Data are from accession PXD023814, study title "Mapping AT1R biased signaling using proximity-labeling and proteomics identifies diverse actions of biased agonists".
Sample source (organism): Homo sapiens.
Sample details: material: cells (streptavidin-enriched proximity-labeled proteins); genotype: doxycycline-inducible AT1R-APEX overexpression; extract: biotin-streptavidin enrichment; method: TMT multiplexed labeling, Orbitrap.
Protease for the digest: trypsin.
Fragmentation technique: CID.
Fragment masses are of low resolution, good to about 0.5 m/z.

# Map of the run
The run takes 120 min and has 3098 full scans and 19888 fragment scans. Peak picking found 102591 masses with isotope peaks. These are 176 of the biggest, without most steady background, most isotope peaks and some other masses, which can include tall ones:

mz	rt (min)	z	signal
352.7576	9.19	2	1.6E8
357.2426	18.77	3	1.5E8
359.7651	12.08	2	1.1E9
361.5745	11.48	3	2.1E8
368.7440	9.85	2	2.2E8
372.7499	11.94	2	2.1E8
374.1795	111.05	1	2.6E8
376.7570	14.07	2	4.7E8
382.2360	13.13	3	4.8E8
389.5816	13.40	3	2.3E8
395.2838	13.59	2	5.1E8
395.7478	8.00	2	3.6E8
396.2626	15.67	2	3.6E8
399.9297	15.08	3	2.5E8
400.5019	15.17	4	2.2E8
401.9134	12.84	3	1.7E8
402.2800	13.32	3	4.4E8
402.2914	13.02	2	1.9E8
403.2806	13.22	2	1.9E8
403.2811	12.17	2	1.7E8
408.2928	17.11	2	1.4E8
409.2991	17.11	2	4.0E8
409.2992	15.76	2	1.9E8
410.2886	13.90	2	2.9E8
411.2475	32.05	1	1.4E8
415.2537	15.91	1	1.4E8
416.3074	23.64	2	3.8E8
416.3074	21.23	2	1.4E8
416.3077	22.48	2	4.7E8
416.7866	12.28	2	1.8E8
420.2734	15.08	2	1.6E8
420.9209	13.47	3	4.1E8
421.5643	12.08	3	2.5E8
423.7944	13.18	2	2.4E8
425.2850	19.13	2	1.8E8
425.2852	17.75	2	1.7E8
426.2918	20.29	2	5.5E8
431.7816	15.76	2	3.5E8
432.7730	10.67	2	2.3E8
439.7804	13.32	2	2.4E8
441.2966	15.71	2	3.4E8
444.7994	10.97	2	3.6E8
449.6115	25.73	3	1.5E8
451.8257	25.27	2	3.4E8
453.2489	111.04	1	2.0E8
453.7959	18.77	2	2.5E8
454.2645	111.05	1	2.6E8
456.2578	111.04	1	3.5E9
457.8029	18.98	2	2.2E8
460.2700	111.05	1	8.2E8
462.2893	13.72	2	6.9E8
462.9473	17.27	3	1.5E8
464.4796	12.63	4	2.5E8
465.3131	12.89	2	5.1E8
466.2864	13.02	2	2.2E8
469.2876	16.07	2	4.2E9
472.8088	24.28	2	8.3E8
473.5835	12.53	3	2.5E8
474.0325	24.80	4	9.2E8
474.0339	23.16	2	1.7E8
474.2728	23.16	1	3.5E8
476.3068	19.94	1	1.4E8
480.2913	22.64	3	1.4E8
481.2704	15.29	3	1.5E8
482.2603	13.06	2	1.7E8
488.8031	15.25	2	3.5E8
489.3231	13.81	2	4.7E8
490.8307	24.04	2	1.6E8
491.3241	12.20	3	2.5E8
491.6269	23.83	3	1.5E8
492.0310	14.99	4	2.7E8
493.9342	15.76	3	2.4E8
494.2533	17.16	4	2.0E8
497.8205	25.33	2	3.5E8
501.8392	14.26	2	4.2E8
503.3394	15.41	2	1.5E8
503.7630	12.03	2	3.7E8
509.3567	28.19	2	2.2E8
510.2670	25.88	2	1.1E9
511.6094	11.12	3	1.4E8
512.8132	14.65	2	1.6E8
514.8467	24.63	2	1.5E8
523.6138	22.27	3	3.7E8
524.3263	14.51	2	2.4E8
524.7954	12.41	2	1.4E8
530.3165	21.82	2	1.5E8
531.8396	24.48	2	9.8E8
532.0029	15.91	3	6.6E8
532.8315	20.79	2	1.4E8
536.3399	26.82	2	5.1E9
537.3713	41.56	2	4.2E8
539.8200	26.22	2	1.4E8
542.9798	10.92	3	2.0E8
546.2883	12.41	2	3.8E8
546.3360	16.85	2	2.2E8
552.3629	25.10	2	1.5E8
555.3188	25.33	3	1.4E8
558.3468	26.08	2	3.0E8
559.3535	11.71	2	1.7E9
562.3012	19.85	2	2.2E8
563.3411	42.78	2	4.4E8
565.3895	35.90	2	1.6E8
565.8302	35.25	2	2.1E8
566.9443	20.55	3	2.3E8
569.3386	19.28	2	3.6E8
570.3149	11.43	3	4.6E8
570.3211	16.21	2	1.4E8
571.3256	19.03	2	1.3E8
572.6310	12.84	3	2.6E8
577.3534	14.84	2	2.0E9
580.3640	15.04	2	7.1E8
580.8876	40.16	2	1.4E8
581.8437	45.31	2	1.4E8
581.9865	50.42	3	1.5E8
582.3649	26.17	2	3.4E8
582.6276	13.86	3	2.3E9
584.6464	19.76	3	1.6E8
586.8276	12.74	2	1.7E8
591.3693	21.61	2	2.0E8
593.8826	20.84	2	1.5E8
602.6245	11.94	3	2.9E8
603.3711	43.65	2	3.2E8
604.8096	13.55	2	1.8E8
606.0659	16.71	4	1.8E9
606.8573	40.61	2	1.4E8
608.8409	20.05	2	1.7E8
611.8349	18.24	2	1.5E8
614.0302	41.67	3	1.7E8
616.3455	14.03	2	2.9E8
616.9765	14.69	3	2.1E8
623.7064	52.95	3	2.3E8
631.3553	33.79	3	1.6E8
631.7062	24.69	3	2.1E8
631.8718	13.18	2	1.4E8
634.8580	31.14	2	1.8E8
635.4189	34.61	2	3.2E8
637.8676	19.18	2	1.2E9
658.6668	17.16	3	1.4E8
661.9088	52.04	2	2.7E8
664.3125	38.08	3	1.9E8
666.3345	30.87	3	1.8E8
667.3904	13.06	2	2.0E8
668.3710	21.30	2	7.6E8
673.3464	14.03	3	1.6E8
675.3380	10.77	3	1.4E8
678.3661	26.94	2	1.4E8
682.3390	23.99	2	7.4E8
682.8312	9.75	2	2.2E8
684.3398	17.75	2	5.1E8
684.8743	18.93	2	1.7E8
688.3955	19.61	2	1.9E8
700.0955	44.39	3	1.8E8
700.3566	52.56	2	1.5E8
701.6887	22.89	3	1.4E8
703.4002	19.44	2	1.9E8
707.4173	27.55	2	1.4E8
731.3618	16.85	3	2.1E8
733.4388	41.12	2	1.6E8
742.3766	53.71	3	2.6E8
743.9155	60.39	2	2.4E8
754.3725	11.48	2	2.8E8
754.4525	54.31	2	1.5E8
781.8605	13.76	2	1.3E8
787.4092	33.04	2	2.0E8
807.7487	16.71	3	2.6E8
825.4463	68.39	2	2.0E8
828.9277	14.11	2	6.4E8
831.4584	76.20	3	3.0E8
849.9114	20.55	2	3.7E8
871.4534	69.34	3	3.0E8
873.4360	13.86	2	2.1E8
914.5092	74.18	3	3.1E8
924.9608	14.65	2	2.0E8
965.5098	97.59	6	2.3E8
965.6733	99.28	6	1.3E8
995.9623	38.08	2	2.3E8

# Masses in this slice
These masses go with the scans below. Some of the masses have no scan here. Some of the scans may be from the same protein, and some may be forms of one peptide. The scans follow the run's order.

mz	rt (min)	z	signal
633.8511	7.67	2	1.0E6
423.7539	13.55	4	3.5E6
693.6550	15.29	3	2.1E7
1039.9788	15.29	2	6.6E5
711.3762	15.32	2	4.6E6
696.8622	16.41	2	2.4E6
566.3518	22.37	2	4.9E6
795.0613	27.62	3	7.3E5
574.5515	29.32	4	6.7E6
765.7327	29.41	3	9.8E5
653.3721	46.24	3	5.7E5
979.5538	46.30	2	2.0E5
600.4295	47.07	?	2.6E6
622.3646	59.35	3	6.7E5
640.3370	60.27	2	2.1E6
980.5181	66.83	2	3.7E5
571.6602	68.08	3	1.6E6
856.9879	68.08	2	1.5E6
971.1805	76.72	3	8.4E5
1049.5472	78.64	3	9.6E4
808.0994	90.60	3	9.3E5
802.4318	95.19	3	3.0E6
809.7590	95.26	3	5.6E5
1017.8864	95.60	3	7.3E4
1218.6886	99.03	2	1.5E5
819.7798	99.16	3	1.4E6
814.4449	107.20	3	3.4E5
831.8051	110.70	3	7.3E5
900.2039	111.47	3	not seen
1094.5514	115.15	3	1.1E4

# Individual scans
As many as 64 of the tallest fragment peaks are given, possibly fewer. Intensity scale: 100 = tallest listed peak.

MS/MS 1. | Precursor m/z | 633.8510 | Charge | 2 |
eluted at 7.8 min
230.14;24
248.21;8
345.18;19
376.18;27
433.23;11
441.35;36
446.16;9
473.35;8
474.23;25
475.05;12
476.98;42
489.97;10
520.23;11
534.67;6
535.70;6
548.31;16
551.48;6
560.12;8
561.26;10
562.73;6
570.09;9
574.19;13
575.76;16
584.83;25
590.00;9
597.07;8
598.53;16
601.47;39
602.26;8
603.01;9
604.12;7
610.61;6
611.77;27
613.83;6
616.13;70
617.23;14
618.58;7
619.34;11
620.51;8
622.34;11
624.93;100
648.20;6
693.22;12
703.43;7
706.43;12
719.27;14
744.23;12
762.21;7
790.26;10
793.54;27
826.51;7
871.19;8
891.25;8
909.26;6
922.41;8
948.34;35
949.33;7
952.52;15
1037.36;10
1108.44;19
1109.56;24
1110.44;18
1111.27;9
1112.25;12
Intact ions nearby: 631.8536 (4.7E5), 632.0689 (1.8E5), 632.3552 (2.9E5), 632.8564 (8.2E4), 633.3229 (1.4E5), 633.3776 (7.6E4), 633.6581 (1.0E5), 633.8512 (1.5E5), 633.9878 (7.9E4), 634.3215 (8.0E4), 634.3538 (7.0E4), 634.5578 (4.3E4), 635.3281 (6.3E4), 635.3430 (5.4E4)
Match: [+229.1629]-DESSAATK[+229.1629]
Probability correct: 0.99
Explained peaks: 345.18 [b1] | 376.18 [y1] | 446.16 [a2] | 474.23 [b2] | 548.31 [y3] | 561.26 [b3] | 619.34 [y4] | 624.93 [precursor-H2O²⁺] | 648.20 [b4] | 706.43 [y5] | 719.27 [b5] | 790.26 [b6] | 793.54 [y6] | 891.25 [b7] | 922.41 [y7]

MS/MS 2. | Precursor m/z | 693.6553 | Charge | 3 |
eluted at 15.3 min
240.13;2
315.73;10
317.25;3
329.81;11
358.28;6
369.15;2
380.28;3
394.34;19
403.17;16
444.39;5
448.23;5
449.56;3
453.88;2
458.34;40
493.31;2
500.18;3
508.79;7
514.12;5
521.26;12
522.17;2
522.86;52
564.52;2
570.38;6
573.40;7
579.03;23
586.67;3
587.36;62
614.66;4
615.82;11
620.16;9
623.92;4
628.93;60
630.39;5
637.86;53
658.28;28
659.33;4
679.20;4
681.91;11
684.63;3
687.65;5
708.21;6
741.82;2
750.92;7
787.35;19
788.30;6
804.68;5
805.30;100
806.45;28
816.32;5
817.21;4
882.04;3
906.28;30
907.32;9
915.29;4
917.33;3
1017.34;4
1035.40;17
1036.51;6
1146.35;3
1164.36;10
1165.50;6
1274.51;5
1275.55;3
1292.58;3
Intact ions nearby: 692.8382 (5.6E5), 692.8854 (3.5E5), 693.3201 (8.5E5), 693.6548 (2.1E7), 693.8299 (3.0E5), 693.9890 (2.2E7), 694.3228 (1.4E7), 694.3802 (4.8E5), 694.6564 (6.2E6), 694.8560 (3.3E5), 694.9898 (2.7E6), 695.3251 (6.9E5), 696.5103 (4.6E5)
Match: [+229.1629]-QYHEQEETPEMMAAR
Probability correct: 0.99
Explained peaks: 317.25 [y3] | 329.81 [b3²⁺] | 358.28 [b1] | 394.34 [b4²⁺ or y7-H2O²⁺] | 403.17 [y7²⁺] | 448.23 [y4] | 453.88 [y8²⁺] | 458.34 [b5²⁺] | 493.31 [a2] | 521.26 [b2] | 522.17 [b2+i] | 522.86 [b6²⁺] | 579.03 [y5 or b7-NH3²⁺] | 587.36 [b7²⁺] | 628.93 [b8-H2O²⁺] | 630.39 [a3] | 637.86 [b8²⁺] | 658.28 [b3] | 659.33 [b3+i] | 708.21 [y6] | 741.82 [b10-H2O²⁺] | 750.92 [b10²⁺] | 787.35 [b4] | 805.30 [y7] | 806.45 [y7+i] | 816.32 [b11²⁺] | 882.04 [b12²⁺] | 906.28 [y8] | 907.32 [y8+i] | 915.29 [b5] | 917.33 [b13²⁺] | 1017.34 [y9-H2O] | 1035.40 [y9] | 1036.51 [y9+i] | 1164.36 [y10] | 1165.50 [y10+i] | 1274.51 [b8] | 1275.55 [b8+i] | 1292.58 [y11]

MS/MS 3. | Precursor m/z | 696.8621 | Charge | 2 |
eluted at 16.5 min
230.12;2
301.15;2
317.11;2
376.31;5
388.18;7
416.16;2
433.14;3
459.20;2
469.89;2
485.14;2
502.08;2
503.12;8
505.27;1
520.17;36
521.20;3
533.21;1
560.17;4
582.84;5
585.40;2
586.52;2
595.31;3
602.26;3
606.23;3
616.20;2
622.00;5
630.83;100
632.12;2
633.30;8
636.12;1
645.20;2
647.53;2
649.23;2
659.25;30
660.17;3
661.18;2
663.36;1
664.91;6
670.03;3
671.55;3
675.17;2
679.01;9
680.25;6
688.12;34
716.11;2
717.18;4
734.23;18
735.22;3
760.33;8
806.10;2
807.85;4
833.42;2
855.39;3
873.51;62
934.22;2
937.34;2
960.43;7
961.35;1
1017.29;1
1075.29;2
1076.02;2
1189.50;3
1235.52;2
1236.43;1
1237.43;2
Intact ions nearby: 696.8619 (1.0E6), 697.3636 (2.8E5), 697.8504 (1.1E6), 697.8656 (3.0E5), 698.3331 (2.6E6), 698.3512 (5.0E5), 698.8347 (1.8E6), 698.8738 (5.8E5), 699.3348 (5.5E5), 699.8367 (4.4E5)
Match: [+229.1629]-TQTVTISDNAN
Probability correct: 0.99
Explained peaks: 433.14 [y4] | 459.20 [b2] | 502.08 [y5-H2O] | 503.12 [y5-NH3] | 520.17 [y5] | 521.20 [y5+i] | 560.17 [b3] | 633.30 [y6] | 659.25 [b4] | 660.17 [b4+i] | 688.12 [precursor-H2O²⁺] | 717.18 [y7-NH3] | 734.23 [y7] | 735.22 [y7+i] | 760.33 [b5] | 855.39 [b6-H2O] | 873.51 [b6] | 934.22 [y9] | 960.43 [b7] | 961.35 [b7+i] | 1189.50 [b9]

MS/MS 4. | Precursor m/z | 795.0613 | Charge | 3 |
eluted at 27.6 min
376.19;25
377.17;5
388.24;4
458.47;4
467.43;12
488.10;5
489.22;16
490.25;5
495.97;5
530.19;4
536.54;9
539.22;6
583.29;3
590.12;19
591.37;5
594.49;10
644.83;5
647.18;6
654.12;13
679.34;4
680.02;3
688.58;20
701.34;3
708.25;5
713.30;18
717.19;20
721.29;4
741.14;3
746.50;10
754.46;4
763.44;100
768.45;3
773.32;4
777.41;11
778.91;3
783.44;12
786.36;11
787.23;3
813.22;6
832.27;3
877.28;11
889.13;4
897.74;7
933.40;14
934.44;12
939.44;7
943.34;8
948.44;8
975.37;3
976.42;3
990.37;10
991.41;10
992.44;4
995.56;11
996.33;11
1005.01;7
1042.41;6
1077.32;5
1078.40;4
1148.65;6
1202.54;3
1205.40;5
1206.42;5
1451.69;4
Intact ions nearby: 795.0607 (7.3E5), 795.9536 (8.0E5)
Match: [+229.1629]-EGESASNATETSGPDMTIK[+229.1629]
Probability correct: 0.99
Explained peaks: 376.19 [y1] | 377.17 [y1+i] | 467.43 [y6²⁺] | 489.22 [y2] | 490.25 [y2+i] | 590.12 [y9²⁺ or y3] | 654.12 [y10²⁺ or b11²⁺] | 717.19 [b13-H2O²⁺ or b13-NH3²⁺] | 721.29 [y4] | 933.40 [y6] | 975.37 [b8] | 990.37 [y7] | 995.56 [b18-H2O²⁺] | 1077.32 [y8] | 1078.40 [y8+i] | 1205.40 [b10]

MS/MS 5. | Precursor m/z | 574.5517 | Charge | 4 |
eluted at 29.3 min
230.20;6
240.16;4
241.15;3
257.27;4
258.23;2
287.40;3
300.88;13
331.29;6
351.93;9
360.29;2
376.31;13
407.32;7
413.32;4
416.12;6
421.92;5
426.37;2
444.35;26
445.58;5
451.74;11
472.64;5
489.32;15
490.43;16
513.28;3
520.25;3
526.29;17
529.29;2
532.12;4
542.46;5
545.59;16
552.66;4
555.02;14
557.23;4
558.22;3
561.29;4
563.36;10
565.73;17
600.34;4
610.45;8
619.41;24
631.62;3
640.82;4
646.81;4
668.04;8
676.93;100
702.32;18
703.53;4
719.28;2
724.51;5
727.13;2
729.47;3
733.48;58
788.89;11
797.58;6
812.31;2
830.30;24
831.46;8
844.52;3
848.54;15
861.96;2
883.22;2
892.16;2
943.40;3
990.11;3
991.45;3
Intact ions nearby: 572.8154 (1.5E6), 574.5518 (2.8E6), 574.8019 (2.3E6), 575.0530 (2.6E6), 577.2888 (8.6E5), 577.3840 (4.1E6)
Match: [+229.1629]-TIEEQLDEEHLESHK[+229.1629]
Probability correct: 0.99
Explained peaks: 300.88 [y3²⁺] | 331.29 [b1] | 351.93 [b4²⁺] | 376.31 [y1] | 426.37 [b2-H2O] | 444.35 [b2] | 451.74 [y9³⁺] | 489.32 [y10³⁺] | 490.43 [y6²⁺] | 513.28 [y2] | 555.02 [y7²⁺] | 600.34 [y3] | 610.45 [y8-H2O²⁺] | 619.41 [y8²⁺] | 668.04 [y9-H2O²⁺] | 676.93 [y9²⁺] | 702.32 [b4] | 729.47 [y4] | 733.48 [y10²⁺] | 788.89 [y11-NH3²⁺ or y11-H2O²⁺] | 797.58 [y11²⁺] | 848.54 [b12²⁺] | 861.96 [y12²⁺]

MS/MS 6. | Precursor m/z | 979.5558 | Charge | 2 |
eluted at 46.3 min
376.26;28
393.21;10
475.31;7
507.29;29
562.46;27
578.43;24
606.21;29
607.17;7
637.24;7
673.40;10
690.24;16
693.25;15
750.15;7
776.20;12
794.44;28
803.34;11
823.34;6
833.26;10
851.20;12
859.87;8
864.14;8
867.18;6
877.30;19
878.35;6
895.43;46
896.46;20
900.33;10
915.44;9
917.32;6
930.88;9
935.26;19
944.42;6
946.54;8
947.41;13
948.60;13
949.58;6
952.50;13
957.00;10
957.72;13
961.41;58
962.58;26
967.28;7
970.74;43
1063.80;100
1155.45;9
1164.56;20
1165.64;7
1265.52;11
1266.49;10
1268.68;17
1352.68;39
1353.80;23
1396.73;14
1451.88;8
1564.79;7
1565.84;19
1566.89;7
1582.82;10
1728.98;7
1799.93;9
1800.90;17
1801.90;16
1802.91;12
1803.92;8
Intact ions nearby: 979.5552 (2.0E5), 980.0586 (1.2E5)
Match: [+229.1629]-YNVSTTPYLQSVK[+229.1629]
Probability correct: 0.99
Explained peaks: 376.26 [y1] | 393.21 [b1] | 475.31 [y2] | 507.29 [b2] | 562.46 [y3] | 578.43 [a3] | 606.21 [b3] | 607.17 [b3+i] | 673.40 [y4-NH3] | 693.25 [b4] | 794.44 [b5] | 895.43 [b6] | 896.46 [b6+i] | 970.74 [precursor-H2O²⁺] | 1063.80 [y7] | 1155.45 [b8] | 1164.56 [y8] | 1165.64 [y8+i] | 1268.68 [b9] | 1352.68 [y10] | 1353.80 [y10+i] | 1396.73 [b10] | 1451.88 [y11] | 1564.79 [b12-H2O] | 1565.84 [y12] | 1566.89 [y12+i] | 1582.82 [b12]

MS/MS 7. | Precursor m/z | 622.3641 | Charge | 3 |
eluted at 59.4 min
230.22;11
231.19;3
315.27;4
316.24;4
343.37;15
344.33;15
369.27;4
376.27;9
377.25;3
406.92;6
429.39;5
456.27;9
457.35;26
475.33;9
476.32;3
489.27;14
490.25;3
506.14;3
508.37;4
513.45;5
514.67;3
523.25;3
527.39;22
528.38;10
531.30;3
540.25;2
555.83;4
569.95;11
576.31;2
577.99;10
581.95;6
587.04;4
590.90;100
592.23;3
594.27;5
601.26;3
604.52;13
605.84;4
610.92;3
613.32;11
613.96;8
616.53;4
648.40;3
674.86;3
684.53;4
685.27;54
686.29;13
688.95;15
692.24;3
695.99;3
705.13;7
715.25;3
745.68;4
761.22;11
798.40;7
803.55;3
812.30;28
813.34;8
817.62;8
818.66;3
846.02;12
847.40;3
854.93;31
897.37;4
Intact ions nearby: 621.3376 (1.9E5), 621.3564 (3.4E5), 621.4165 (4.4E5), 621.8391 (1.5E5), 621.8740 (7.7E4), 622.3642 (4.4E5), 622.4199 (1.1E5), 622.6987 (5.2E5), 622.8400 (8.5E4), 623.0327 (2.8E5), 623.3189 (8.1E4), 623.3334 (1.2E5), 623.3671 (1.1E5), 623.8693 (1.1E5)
Match: [+229.1629]-NILDIVRPPESGLGR
Probability correct: 0.99
Explained peaks: 316.24 [a1] | 343.37 [b4²⁺] | 344.33 [b1] | 457.35 [b2] | 489.27 [y5] | 490.25 [y5+i] | 527.39 [b7²⁺] | 590.90 [y11²⁺] | 648.40 [y12²⁺] | 685.27 [b4] | 686.29 [b4+i] | 688.95 [b10²⁺] | 715.25 [y7] | 761.22 [b12²⁺ or y14²⁺] | 798.40 [b5] | 812.30 [y8] | 813.34 [y8+i] | 817.62 [b13²⁺] | 846.02 [b14²⁺] | 897.37 [b6]

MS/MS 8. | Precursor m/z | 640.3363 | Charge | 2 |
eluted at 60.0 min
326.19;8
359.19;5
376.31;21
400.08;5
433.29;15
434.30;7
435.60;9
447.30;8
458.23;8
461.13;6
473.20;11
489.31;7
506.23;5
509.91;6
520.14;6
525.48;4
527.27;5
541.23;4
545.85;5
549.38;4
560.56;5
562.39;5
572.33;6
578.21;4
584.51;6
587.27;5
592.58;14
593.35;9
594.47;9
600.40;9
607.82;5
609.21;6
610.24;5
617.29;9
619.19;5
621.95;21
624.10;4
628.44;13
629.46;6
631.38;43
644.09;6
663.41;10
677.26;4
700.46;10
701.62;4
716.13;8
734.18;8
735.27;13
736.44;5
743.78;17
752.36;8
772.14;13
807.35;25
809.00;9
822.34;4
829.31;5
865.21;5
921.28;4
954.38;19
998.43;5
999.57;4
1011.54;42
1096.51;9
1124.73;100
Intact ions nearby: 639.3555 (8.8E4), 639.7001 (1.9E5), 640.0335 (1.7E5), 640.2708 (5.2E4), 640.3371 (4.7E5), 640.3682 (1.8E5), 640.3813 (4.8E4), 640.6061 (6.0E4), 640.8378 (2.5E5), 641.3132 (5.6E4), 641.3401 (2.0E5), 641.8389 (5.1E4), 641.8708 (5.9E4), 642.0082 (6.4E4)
Match: [+229.1629]-EVWYFGLH
Probability correct: 0.99
Explained peaks: 326.19 [y3] | 359.19 [b1] | 458.23 [b2] | 473.20 [y4] | 631.38 [precursor-H2O²⁺] | 807.35 [b4] | 822.34 [y6] | 921.28 [y7] | 954.38 [b5] | 1011.54 [b6] | 1124.73 [b7]

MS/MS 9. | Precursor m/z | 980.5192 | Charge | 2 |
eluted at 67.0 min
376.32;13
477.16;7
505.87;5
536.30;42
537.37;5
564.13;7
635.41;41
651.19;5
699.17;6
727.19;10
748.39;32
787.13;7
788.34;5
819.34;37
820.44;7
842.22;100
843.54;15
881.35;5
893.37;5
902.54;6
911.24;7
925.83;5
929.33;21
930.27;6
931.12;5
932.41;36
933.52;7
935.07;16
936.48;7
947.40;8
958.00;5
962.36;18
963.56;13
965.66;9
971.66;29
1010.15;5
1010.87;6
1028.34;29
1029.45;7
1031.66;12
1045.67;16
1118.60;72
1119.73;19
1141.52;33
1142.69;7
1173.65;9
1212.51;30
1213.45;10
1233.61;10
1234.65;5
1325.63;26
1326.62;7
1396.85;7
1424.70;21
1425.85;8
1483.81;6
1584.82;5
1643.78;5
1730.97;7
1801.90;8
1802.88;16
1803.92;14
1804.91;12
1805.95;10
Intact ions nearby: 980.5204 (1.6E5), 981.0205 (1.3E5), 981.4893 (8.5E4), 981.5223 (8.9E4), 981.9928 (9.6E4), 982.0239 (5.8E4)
Match: [+229.1629]-SC[+57.0215]SYDSVLALVC[+57.0215]K[+229.1629]
Probability correct: 0.99
Explained peaks: 376.32 [y1] | 477.16 [b2] | 536.30 [y2 or a3] | 564.13 [b3] | 635.41 [y3] | 727.19 [b4] | 748.39 [y4] | 819.34 [y5] | 820.44 [y5+i] | 842.22 [b5] | 911.24 [b6-H2O] | 929.33 [b6] | 930.27 [b6+i] | 932.41 [y6] | 933.52 [y6+i] | 971.66 [precursor-H2O²⁺] | 1028.34 [b7] | 1029.45 [b7+i] | 1031.66 [y7] | 1118.60 [y8] | 1119.73 [y8+i] | 1141.52 [b8] | 1142.69 [b8+i] | 1212.51 [b9] | 1213.45 [b9+i] | 1233.61 [y9] | 1234.65 [y9+i] | 1325.63 [b10] | 1326.62 [b10+i] | 1396.85 [y10] | 1424.70 [b11] | 1425.85 [b11+i] | 1483.81 [y11] | 1584.82 [b12] | 1643.78 [y12]

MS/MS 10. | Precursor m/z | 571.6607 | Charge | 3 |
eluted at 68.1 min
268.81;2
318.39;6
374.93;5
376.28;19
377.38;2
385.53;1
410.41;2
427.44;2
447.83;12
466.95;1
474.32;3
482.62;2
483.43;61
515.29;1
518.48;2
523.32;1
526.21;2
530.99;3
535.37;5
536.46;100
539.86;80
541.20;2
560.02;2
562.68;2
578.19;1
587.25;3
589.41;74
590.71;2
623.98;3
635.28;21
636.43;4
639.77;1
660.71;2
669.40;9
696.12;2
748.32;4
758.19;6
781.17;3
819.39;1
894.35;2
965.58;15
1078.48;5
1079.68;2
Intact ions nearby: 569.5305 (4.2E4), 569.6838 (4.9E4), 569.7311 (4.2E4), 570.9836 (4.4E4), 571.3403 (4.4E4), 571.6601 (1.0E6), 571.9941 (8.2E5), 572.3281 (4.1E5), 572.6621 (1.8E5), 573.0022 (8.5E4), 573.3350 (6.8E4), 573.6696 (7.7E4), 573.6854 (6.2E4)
Relative to scan 9, this peptide measures about 247.06 Da lighter. The peaks in common include that scan's y1, y3, y4 and y5. Shifted by that mass: that scan's b7 to 781.17 (b5 here), b8 to 894.35 (b6 here), b9 to 965.58 (b7 here), b10 to 1078.48 (b8 here).
Match: [+229.1629]-SYDSVLALVC[+57.0215]K[+229.1629]
Probability correct: 0.99
Explained peaks: 268.81 [y2²⁺] | 318.39 [y3²⁺] | 374.93 [y4²⁺] | 376.28 [y1] | 377.38 [y1+i] | 410.41 [y5²⁺] | 447.83 [b6²⁺] | 474.32 [b7-H2O²⁺] | 483.43 [b7²⁺] | 536.46 [y2] | 539.86 [b8²⁺] | 589.41 [b9²⁺] | 635.28 [y3] | 636.43 [y3+i] | 669.40 [b10²⁺] | 748.32 [y4] | 781.17 [b5] | 819.39 [y5] | 894.35 [b6] | 965.58 [b7] | 1078.48 [b8]

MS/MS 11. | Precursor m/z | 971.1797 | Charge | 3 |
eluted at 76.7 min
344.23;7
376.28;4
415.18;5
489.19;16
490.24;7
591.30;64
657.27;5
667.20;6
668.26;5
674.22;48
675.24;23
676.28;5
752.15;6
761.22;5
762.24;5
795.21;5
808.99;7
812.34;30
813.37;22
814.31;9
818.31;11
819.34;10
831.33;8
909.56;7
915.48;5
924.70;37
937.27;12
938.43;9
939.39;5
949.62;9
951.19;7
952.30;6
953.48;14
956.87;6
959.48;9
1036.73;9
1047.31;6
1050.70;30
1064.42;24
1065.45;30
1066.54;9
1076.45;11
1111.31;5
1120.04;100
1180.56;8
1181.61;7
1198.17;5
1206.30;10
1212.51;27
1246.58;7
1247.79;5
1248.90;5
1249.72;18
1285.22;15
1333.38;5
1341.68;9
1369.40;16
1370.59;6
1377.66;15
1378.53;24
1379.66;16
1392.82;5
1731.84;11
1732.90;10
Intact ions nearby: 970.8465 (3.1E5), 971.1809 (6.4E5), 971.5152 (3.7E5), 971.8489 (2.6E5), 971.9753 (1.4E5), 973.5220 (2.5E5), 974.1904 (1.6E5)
Match: [+229.1629]-NASGDSGFVPNN[+0.9840]ILDIVRPPESGLGR
Probability correct: 0.40
Other contenders: [+229.1629]-NASGDSGFVPN[+0.9840]NILDIVRPPESGLGR 0.20; something else 0.40
Too few site-determining ions to place the modification firmly.
Explained peaks for the first candidate: 344.23 [b1] | 415.18 [b2] | 489.19 [y5] | 591.30 [y11²⁺] | 657.27 [b5-NH3] | 674.22 [b5] | 675.24 [b5+i] | 808.99 [b14²⁺] | 812.34 [y8] | 818.31 [b7] | 915.48 [y17-H2O²⁺] | 924.70 [y17²⁺] | 1050.70 [b18²⁺] | 1064.42 [b9] | 1076.45 [y20²⁺] | 1120.04 [y21²⁺] | 1180.56 [y11] | 1181.61 [y11+i] | 1212.51 [b21²⁺] | 1246.58 [b22-H2O²⁺] | 1369.40 [b25²⁺] | 1731.84 [b15] | 1732.90 [b15+i]

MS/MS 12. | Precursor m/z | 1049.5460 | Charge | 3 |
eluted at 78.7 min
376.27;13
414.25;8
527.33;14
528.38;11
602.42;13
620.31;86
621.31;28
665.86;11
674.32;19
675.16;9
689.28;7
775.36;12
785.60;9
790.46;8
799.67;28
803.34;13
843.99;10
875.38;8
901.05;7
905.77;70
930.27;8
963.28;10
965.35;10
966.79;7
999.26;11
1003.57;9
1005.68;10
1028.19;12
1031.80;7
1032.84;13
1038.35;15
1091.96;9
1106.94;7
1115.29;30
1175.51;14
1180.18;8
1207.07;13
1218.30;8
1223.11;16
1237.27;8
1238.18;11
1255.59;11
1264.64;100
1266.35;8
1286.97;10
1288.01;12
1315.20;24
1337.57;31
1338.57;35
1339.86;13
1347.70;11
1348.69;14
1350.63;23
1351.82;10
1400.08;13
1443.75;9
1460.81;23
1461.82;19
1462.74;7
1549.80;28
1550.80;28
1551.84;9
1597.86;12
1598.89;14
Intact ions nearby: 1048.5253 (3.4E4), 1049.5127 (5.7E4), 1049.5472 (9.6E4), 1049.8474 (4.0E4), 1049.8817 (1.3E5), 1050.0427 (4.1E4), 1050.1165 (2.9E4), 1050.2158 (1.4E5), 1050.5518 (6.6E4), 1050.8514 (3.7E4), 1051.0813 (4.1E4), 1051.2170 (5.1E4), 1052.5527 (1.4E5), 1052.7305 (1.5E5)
Match: [+229.1629]-ALLFSNNTQELHPDPFQTEDPFK[+229.1629]
Probability correct: 0.99
Explained peaks: 376.27 [y1] | 414.25 [b2] | 527.33 [b3] | 602.42 [y3-H2O] | 620.31 [y3] | 621.31 [y3+i] | 674.32 [b4] | 675.16 [b4+i] | 775.36 [y11²⁺] | 799.67 [b12²⁺] | 843.99 [y12²⁺] | 875.38 [b6] | 905.77 [b14²⁺] | 965.35 [y6 or y14²⁺] | 1091.96 [b17²⁺] | 1207.07 [b19²⁺] | 1237.27 [y19²⁺] | 1337.57 [y9] | 1347.70 [b10] | 1460.81 [b11] | 1461.82 [b11+i] | 1549.80 [y11] | 1550.80 [y11+i] | 1597.86 [b12] | 1598.89 [b12+i]

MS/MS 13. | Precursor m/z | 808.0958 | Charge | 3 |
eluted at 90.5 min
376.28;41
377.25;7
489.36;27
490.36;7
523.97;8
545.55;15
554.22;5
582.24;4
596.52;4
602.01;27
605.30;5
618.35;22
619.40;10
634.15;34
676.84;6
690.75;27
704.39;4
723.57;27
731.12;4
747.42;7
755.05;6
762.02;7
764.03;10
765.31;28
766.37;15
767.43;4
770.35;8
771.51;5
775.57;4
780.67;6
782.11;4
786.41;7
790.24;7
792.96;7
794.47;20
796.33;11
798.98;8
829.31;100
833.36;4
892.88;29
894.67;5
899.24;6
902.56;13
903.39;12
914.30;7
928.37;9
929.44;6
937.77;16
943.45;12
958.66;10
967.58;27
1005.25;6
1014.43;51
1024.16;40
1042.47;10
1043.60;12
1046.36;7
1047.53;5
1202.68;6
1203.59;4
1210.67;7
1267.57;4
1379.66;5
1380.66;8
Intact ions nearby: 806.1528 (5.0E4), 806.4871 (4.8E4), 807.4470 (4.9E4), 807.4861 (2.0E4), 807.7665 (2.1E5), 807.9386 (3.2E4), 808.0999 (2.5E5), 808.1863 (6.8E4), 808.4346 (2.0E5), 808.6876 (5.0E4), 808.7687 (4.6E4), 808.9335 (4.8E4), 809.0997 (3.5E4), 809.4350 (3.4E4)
Match: [+229.1629]-IAQ[+0.9840]DLEM[+15.9949]YGINYFEIK[+229.1629]
Probability correct: 0.50
Other contenders: [+229.1629]-IAQDLEM[+15.9949]YGIN[+0.9840]YFEIK[+229.1629] 0.15; something else 0.35
Too few site-determining ions to place the modification firmly.
Explained peaks for the first candidate: 376.28 [y1] | 377.25 [y1+i] | 489.36 [y2] | 490.36 [y2+i] | 618.35 [y3] | 619.40 [y3+i] | 634.15 [b9²⁺] | 690.75 [b10²⁺] | 747.42 [y4-H2O] | 762.02 [y10²⁺] | 765.31 [y4] | 766.37 [y4+i] | 829.31 [b12²⁺] | 928.37 [y5] | 929.44 [y5+i] | 958.66 [b14-H2O²⁺] | 967.58 [b14²⁺] | 1005.25 [y14²⁺] | 1024.16 [b15²⁺] | 1042.47 [y6] | 1210.67 [b8] | 1267.57 [b9] | 1380.66 [b10]

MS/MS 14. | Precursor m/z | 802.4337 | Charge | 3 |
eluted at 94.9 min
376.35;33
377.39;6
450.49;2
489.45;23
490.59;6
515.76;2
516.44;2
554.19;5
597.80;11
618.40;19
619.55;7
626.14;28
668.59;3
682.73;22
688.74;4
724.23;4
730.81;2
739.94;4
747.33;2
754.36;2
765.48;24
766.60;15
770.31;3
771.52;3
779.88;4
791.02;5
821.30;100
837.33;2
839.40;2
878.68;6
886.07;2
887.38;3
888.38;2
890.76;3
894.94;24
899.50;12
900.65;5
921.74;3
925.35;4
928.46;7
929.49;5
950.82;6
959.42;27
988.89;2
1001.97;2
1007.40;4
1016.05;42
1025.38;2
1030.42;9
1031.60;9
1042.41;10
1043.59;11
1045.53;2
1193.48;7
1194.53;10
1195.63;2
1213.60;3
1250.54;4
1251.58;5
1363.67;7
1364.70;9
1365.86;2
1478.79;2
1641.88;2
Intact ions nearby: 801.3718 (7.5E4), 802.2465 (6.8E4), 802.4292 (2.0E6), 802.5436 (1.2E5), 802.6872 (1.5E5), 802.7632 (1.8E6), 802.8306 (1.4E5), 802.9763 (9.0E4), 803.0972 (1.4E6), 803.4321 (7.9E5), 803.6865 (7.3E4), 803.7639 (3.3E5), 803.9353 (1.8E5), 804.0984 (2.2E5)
Match: [+229.1629]-IAQDLEMYGINYFEIK[+229.1629]
Probability correct: 0.99
Explained peaks: 376.35 [y1] | 377.39 [y1+i] | 489.45 [y2] | 490.59 [y2+i] | 597.80 [b8²⁺ or y8-H2O²⁺] | 618.40 [y3] | 619.55 [y3+i] | 626.14 [b9²⁺] | 682.73 [b10²⁺] | 765.48 [y4] | 766.60 [y4+i] | 770.31 [b5] | 821.30 [b12²⁺] | 894.94 [b13²⁺] | 899.50 [b6] | 900.65 [b6+i] | 928.46 [y5] | 929.49 [y5+i] | 959.42 [b14²⁺] | 1030.42 [b7] | 1042.41 [y6] | 1193.48 [b8] | 1250.54 [b9] | 1363.67 [b10]

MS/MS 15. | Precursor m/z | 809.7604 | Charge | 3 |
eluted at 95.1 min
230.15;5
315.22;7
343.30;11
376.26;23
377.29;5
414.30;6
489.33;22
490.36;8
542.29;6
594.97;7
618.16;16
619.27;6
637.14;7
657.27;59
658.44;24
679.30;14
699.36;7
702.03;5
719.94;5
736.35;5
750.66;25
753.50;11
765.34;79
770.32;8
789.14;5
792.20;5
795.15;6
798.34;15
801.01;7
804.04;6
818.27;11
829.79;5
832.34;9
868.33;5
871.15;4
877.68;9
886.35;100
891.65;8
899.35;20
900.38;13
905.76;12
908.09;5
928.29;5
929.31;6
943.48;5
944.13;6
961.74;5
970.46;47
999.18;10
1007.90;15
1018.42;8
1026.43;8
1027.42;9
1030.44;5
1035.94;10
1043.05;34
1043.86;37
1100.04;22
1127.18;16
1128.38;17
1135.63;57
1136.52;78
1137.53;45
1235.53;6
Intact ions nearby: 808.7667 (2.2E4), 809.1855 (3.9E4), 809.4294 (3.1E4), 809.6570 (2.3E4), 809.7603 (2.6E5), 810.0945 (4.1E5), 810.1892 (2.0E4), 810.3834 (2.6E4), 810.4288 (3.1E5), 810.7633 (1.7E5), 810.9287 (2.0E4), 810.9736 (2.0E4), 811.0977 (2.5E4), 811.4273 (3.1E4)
Match: no peptide assigned

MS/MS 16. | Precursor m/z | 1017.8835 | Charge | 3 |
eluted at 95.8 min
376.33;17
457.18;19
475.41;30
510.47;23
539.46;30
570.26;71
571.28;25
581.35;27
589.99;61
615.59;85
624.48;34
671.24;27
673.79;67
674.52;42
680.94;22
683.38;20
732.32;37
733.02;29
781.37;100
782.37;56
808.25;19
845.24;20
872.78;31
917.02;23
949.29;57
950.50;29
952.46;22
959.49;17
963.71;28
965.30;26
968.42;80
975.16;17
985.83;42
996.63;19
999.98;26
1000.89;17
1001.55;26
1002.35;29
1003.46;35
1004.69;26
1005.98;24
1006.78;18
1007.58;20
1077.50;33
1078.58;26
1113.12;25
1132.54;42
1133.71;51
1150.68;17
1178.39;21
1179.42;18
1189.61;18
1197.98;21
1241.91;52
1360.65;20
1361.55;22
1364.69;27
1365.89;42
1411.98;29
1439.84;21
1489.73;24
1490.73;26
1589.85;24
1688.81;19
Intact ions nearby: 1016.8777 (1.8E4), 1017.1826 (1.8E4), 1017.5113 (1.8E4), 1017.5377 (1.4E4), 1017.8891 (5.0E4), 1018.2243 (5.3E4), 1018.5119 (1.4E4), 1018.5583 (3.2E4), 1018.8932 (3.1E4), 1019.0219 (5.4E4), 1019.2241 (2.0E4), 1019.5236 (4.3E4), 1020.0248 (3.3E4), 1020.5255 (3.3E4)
Match: [+229.1629]-LNIPNPAQTSVVVEDLLPNHSYVFR
Probability correct: 0.99
Explained peaks: 457.18 [b2] | 570.26 [b3] | 571.28 [b3+i] | 671.24 [y5] | 680.94 [y11²⁺] | 732.32 [b12²⁺] | 781.37 [b5] | 782.37 [b5+i] | 808.25 [y6] | 1002.35 [y8-NH3] | 1077.50 [b8] | 1078.58 [b8+i] | 1132.54 [y9] | 1241.91 [y22²⁺] | 1360.65 [y11] | 1361.55 [y11+i] | 1364.69 [b11] | 1365.89 [b23²⁺] | 1489.73 [y12] | 1490.73 [y12+i]

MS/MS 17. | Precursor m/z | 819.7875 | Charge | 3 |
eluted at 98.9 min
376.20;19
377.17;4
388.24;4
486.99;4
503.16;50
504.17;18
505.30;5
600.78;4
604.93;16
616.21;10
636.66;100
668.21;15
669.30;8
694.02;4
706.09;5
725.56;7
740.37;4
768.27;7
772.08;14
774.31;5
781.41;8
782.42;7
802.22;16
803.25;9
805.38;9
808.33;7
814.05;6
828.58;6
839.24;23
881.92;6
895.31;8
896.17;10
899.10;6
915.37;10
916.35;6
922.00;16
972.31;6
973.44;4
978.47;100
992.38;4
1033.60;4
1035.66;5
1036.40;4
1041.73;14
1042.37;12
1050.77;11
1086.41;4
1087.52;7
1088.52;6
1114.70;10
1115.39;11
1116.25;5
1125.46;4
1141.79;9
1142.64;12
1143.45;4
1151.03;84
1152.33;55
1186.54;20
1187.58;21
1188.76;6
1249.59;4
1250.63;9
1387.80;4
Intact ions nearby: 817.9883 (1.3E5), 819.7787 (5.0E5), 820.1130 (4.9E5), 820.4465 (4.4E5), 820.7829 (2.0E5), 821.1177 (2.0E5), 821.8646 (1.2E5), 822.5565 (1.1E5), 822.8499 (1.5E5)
Match: not identified

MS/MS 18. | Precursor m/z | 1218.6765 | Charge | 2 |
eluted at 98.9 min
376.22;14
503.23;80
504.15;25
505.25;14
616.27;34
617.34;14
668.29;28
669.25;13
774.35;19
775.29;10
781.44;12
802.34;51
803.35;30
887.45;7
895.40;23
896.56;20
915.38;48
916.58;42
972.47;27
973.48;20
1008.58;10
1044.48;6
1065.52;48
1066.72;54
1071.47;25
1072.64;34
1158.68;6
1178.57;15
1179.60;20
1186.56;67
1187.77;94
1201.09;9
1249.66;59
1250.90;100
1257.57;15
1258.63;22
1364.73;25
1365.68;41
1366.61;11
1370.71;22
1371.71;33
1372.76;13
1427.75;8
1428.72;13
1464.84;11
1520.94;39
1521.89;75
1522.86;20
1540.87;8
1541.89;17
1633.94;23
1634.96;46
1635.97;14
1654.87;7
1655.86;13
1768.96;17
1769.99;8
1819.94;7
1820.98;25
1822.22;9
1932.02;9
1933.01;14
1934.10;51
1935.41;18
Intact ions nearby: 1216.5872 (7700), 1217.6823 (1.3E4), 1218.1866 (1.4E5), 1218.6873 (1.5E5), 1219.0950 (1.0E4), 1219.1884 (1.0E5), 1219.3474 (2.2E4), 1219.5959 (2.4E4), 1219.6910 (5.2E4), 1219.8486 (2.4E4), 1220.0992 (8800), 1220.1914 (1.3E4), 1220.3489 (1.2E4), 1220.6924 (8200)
Match: [+229.1629]-GTDLWLGVDALGLN[+0.9840]IYEK[+229.1629]
Probability correct: 0.30
Other contenders: something else 0.70
Explained peaks: 376.22 [y1] | 503.23 [b3] | 504.15 [b3+i] | 505.25 [y2] | 616.27 [b4] | 617.34 [b4+i] | 668.29 [y3] | 669.25 [y3+i] | 774.35 [a5] | 781.44 [y4] | 802.34 [b5] | 803.35 [b5+i] | 887.45 [a6] | 915.38 [b6] | 972.47 [b7] | 973.48 [b7+i] | 1066.72 [y7 or y17-H2O²⁺] | 1071.47 [b8] | 1158.68 [a9] | 1179.60 [y8] | 1186.56 [b9] | 1250.90 [y9] | 1257.57 [b10] | 1365.68 [y10] | 1366.61 [y10+i] | 1370.71 [b11] | 1427.75 [b12] | 1464.84 [y11] | 1521.89 [y12] | 1522.86 [y12+i] | 1540.87 [b13] | 1634.96 [y13] | 1635.97 [y13+i] | 1655.86 [b14] | 1768.96 [b15] | 1769.99 [b15+i] | 1820.98 [y14] | 1932.02 [b16] | 1933.01 [b16+i] | 1934.10 [y15]

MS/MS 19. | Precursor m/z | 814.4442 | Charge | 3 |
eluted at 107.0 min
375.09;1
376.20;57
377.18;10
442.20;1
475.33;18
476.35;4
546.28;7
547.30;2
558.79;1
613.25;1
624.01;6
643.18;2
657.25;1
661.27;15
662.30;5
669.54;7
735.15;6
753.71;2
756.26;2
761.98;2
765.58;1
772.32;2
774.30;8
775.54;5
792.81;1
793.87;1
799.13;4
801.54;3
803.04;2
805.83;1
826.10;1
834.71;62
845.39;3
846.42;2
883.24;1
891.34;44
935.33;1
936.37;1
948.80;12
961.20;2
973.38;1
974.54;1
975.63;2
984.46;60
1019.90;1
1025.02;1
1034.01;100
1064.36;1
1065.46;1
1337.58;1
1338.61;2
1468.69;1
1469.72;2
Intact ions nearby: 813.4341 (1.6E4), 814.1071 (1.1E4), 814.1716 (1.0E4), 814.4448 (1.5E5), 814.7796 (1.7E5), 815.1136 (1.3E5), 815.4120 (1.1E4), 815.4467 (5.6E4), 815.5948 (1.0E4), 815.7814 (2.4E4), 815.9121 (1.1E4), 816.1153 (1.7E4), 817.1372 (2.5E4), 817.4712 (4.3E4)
Match: [+229.1629]-LVQTTYEC[+57.0215]LMQAIDAVK[+229.1629]
Probability correct: 0.99
Explained peaks: 376.20 [y1] | 377.18 [y1+i] | 475.33 [y2] | 476.35 [y2+i] | 546.28 [y3] | 547.30 [y3+i] | 643.18 [y4-H2O] | 661.27 [y4] | 662.30 [y4+i] | 669.54 [b9²⁺] | 772.32 [b5] | 774.30 [y5] | 799.13 [b11²⁺] | 834.71 [b12²⁺] | 845.39 [y6] | 846.42 [y6+i] | 891.34 [b13²⁺] | 948.80 [b14²⁺] | 984.46 [b15²⁺] | 1034.01 [b16²⁺] | 1337.58 [b9]

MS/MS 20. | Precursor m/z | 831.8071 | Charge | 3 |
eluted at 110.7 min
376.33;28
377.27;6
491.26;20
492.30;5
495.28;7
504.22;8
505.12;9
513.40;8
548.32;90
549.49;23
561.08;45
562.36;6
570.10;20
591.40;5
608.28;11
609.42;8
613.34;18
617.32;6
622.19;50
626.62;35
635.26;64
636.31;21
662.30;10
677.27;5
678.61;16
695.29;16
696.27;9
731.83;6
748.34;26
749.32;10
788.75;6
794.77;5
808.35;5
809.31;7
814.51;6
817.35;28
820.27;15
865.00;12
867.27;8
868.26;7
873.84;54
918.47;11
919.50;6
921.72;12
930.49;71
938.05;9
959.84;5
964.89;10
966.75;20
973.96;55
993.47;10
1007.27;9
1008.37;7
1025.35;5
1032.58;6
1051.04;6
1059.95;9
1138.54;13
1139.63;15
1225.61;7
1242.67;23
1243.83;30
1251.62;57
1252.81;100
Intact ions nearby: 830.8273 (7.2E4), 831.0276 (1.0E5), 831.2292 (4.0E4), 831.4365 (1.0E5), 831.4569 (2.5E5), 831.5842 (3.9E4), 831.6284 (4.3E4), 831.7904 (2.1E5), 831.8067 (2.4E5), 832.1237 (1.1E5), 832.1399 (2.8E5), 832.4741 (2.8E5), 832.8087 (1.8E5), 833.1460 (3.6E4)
Match: [+229.1629]-FDGIFESLLPINGLLSGDK[+229.1629]
Probability correct: 0.99
Explained peaks: 376.33 [y1] | 491.26 [y2] | 548.32 [y3] | 549.49 [y3+i] | 622.19 [y10²⁺] | 626.62 [b9²⁺] | 635.26 [y4] | 636.31 [y4+i] | 662.30 [b4] | 678.61 [y11²⁺] | 748.34 [y5] | 749.32 [y5+i] | 809.31 [b5] | 817.35 [b13²⁺] | 873.84 [b14²⁺] | 918.47 [y7] | 919.50 [y7+i] | 930.49 [b15²⁺] | 973.96 [b16²⁺] | 1025.35 [b7] | 1032.58 [y8] | 1059.95 [b18²⁺] | 1138.54 [b8] | 1225.61 [y10-NH3] | 1242.67 [y10] | 1251.62 [b9]

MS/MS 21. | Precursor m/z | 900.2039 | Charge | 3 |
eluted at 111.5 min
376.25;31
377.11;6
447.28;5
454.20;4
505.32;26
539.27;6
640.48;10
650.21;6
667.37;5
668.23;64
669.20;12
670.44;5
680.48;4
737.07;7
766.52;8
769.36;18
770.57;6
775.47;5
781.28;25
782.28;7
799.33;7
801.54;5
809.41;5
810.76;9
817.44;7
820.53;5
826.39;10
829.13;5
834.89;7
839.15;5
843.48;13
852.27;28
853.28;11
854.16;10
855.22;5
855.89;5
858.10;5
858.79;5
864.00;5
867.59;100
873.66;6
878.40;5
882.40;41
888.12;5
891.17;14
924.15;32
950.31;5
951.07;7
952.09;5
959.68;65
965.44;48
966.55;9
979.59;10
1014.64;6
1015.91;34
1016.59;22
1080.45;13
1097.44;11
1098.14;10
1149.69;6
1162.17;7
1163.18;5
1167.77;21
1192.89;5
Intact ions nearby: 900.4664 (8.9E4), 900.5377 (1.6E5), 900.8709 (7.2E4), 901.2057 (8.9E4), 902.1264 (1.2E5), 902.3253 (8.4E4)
Match: [+229.1629]-LALIEPITSPIENIIAIYEK[+229.1629]
Probability correct: 0.99
Explained peaks: 376.25 [y1] | 377.11 [y1+i] | 505.32 [y2] | 640.48 [b4] | 650.21 [y3-H2O] | 668.23 [y3] | 669.20 [y3+i] | 766.52 [y11²⁺] | 769.36 [b5] | 781.28 [y4] | 782.28 [y4+i] | 810.76 [b13²⁺] | 852.27 [y5] | 853.28 [y5+i] | 867.59 [b14²⁺] | 924.15 [b15²⁺] | 959.68 [b16²⁺] | 965.44 [y6] | 966.55 [y6+i] | 979.59 [b7] | 1015.91 [b17²⁺] | 1080.45 [b8] | 1097.44 [b18²⁺] | 1162.17 [b19²⁺] | 1167.77 [b9]

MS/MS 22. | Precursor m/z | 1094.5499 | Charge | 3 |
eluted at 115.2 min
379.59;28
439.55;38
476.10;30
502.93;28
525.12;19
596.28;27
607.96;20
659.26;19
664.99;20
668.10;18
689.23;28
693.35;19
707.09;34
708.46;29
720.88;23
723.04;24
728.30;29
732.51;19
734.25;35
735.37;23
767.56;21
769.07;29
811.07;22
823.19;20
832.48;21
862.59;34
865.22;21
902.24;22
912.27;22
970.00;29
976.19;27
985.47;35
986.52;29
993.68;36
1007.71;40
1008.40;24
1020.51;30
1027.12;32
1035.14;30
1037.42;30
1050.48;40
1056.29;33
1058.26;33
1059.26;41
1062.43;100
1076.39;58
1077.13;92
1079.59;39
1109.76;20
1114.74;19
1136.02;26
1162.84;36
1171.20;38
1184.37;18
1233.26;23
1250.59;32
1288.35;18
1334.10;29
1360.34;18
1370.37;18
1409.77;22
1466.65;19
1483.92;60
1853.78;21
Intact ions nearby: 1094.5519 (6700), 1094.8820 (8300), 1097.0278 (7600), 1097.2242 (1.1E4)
Match: no confident match

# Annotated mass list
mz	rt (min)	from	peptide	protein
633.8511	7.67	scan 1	[+229.1629]-DESSAATK[+229.1629]	CKAP2
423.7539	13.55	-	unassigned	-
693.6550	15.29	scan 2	[+229.1629]-QYHEQEETPEMMAAR	EPS8
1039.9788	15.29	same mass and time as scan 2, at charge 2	[+229.1629]-QYHEQEETPEMMAAR	EPS8
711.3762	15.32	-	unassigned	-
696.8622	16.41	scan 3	[+229.1629]-TQTVTISDNAN	EPB41
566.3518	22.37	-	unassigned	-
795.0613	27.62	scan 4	[+229.1629]-EGESASNATETSGPDMTIK[+229.1629]	PALM2AKAP2
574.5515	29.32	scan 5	[+229.1629]-TIEEQLDEEHLESHK[+229.1629]	PALM2AKAP2
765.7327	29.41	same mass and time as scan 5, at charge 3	[+229.1629]-TIEEQLDEEHLESHK[+229.1629]	PALM2AKAP2
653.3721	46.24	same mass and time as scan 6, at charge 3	[+229.1629]-YNVSTTPYLQSVK[+229.1629]	CKAP2
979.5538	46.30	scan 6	[+229.1629]-YNVSTTPYLQSVK[+229.1629]	CKAP2
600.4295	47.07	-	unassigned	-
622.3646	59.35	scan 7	[+229.1629]-NILDIVRPPESGLGR	EPS8
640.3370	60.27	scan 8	[+229.1629]-EVWYFGLH	EZR
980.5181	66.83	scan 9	[+229.1629]-SC[+57.0215]SYDSVLALVC[+57.0215]K[+229.1629]	EPS8
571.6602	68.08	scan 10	[+229.1629]-SYDSVLALVC[+57.0215]K[+229.1629]	EPS8
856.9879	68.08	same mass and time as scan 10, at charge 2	[+229.1629]-SYDSVLALVC[+57.0215]K[+229.1629]	EPS8
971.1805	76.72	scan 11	[+229.1629]-NASGDSGFVPNN[+0.9840]ILDIVRPPESGLGR (only a guess)	EPS8, if the peptide is right
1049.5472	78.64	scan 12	[+229.1629]-ALLFSNNTQELHPDPFQTEDPFK[+229.1629]	EPS15L1
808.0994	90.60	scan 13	[+229.1629]-IAQ[+0.9840]DLEM[+15.9949]YGINYFEIK[+229.1629] (uncertain)	EZR, if the peptide is right
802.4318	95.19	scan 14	[+229.1629]-IAQDLEMYGINYFEIK[+229.1629]	EZR
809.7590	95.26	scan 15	unassigned	-
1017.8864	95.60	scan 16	[+229.1629]-LNIPNPAQTSVVVEDLLPNHSYVFR	ITGB4
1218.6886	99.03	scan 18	[+229.1629]-GTDLWLGVDALGLN[+0.9840]IYEK[+229.1629] (only a guess)	EZR, if the peptide is right
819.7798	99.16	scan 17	unassigned	-
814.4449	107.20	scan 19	[+229.1629]-LVQTTYEC[+57.0215]LMQAIDAVK[+229.1629]	METAP1
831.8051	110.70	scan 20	[+229.1629]-FDGIFESLLPINGLLSGDK[+229.1629]	EPS15L1
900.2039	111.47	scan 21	[+229.1629]-LALIEPITSPIENIIAIYEK[+229.1629]	CKAP2
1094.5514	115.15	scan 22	unassigned	-

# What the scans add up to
- Scans 1, 6 and 21: 3 peptides of Cytoskeleton-associated protein 2 (CKAP2, Q8WWK9). These scans cover residues 199-206, 467-486 and 592-604 of its 683 residues.
- Scans 2, 7, 9 and 10: 4 peptides of Epidermal growth factor receptor kinase substrate 8 (EPS8, Q12929). These scans cover residues 142-154, 251-265 and 583-597 of its 822 residues. Scan 11 may belong here too.
- Scans 4 and 5: 2 peptides of PALM2-AKAP2 fusion protein (PALM2AKAP2, Q9Y2D5). These scans cover residues 176-194 and 480-494 of its 1103 residues.
- Scans 8 and 14: 2 peptides of Ezrin (EZR, P15311). These scans cover residues 41-48 and 194-209 of its 586 residues. Scans 13 and 18 may belong here too.
- Scans 12 and 20: 2 peptides of Epidermal growth factor receptor substrate 15-like 1 (EPS15L1, Q9UBC2). These scans cover residues 131-149 and 605-627 of its 864 residues.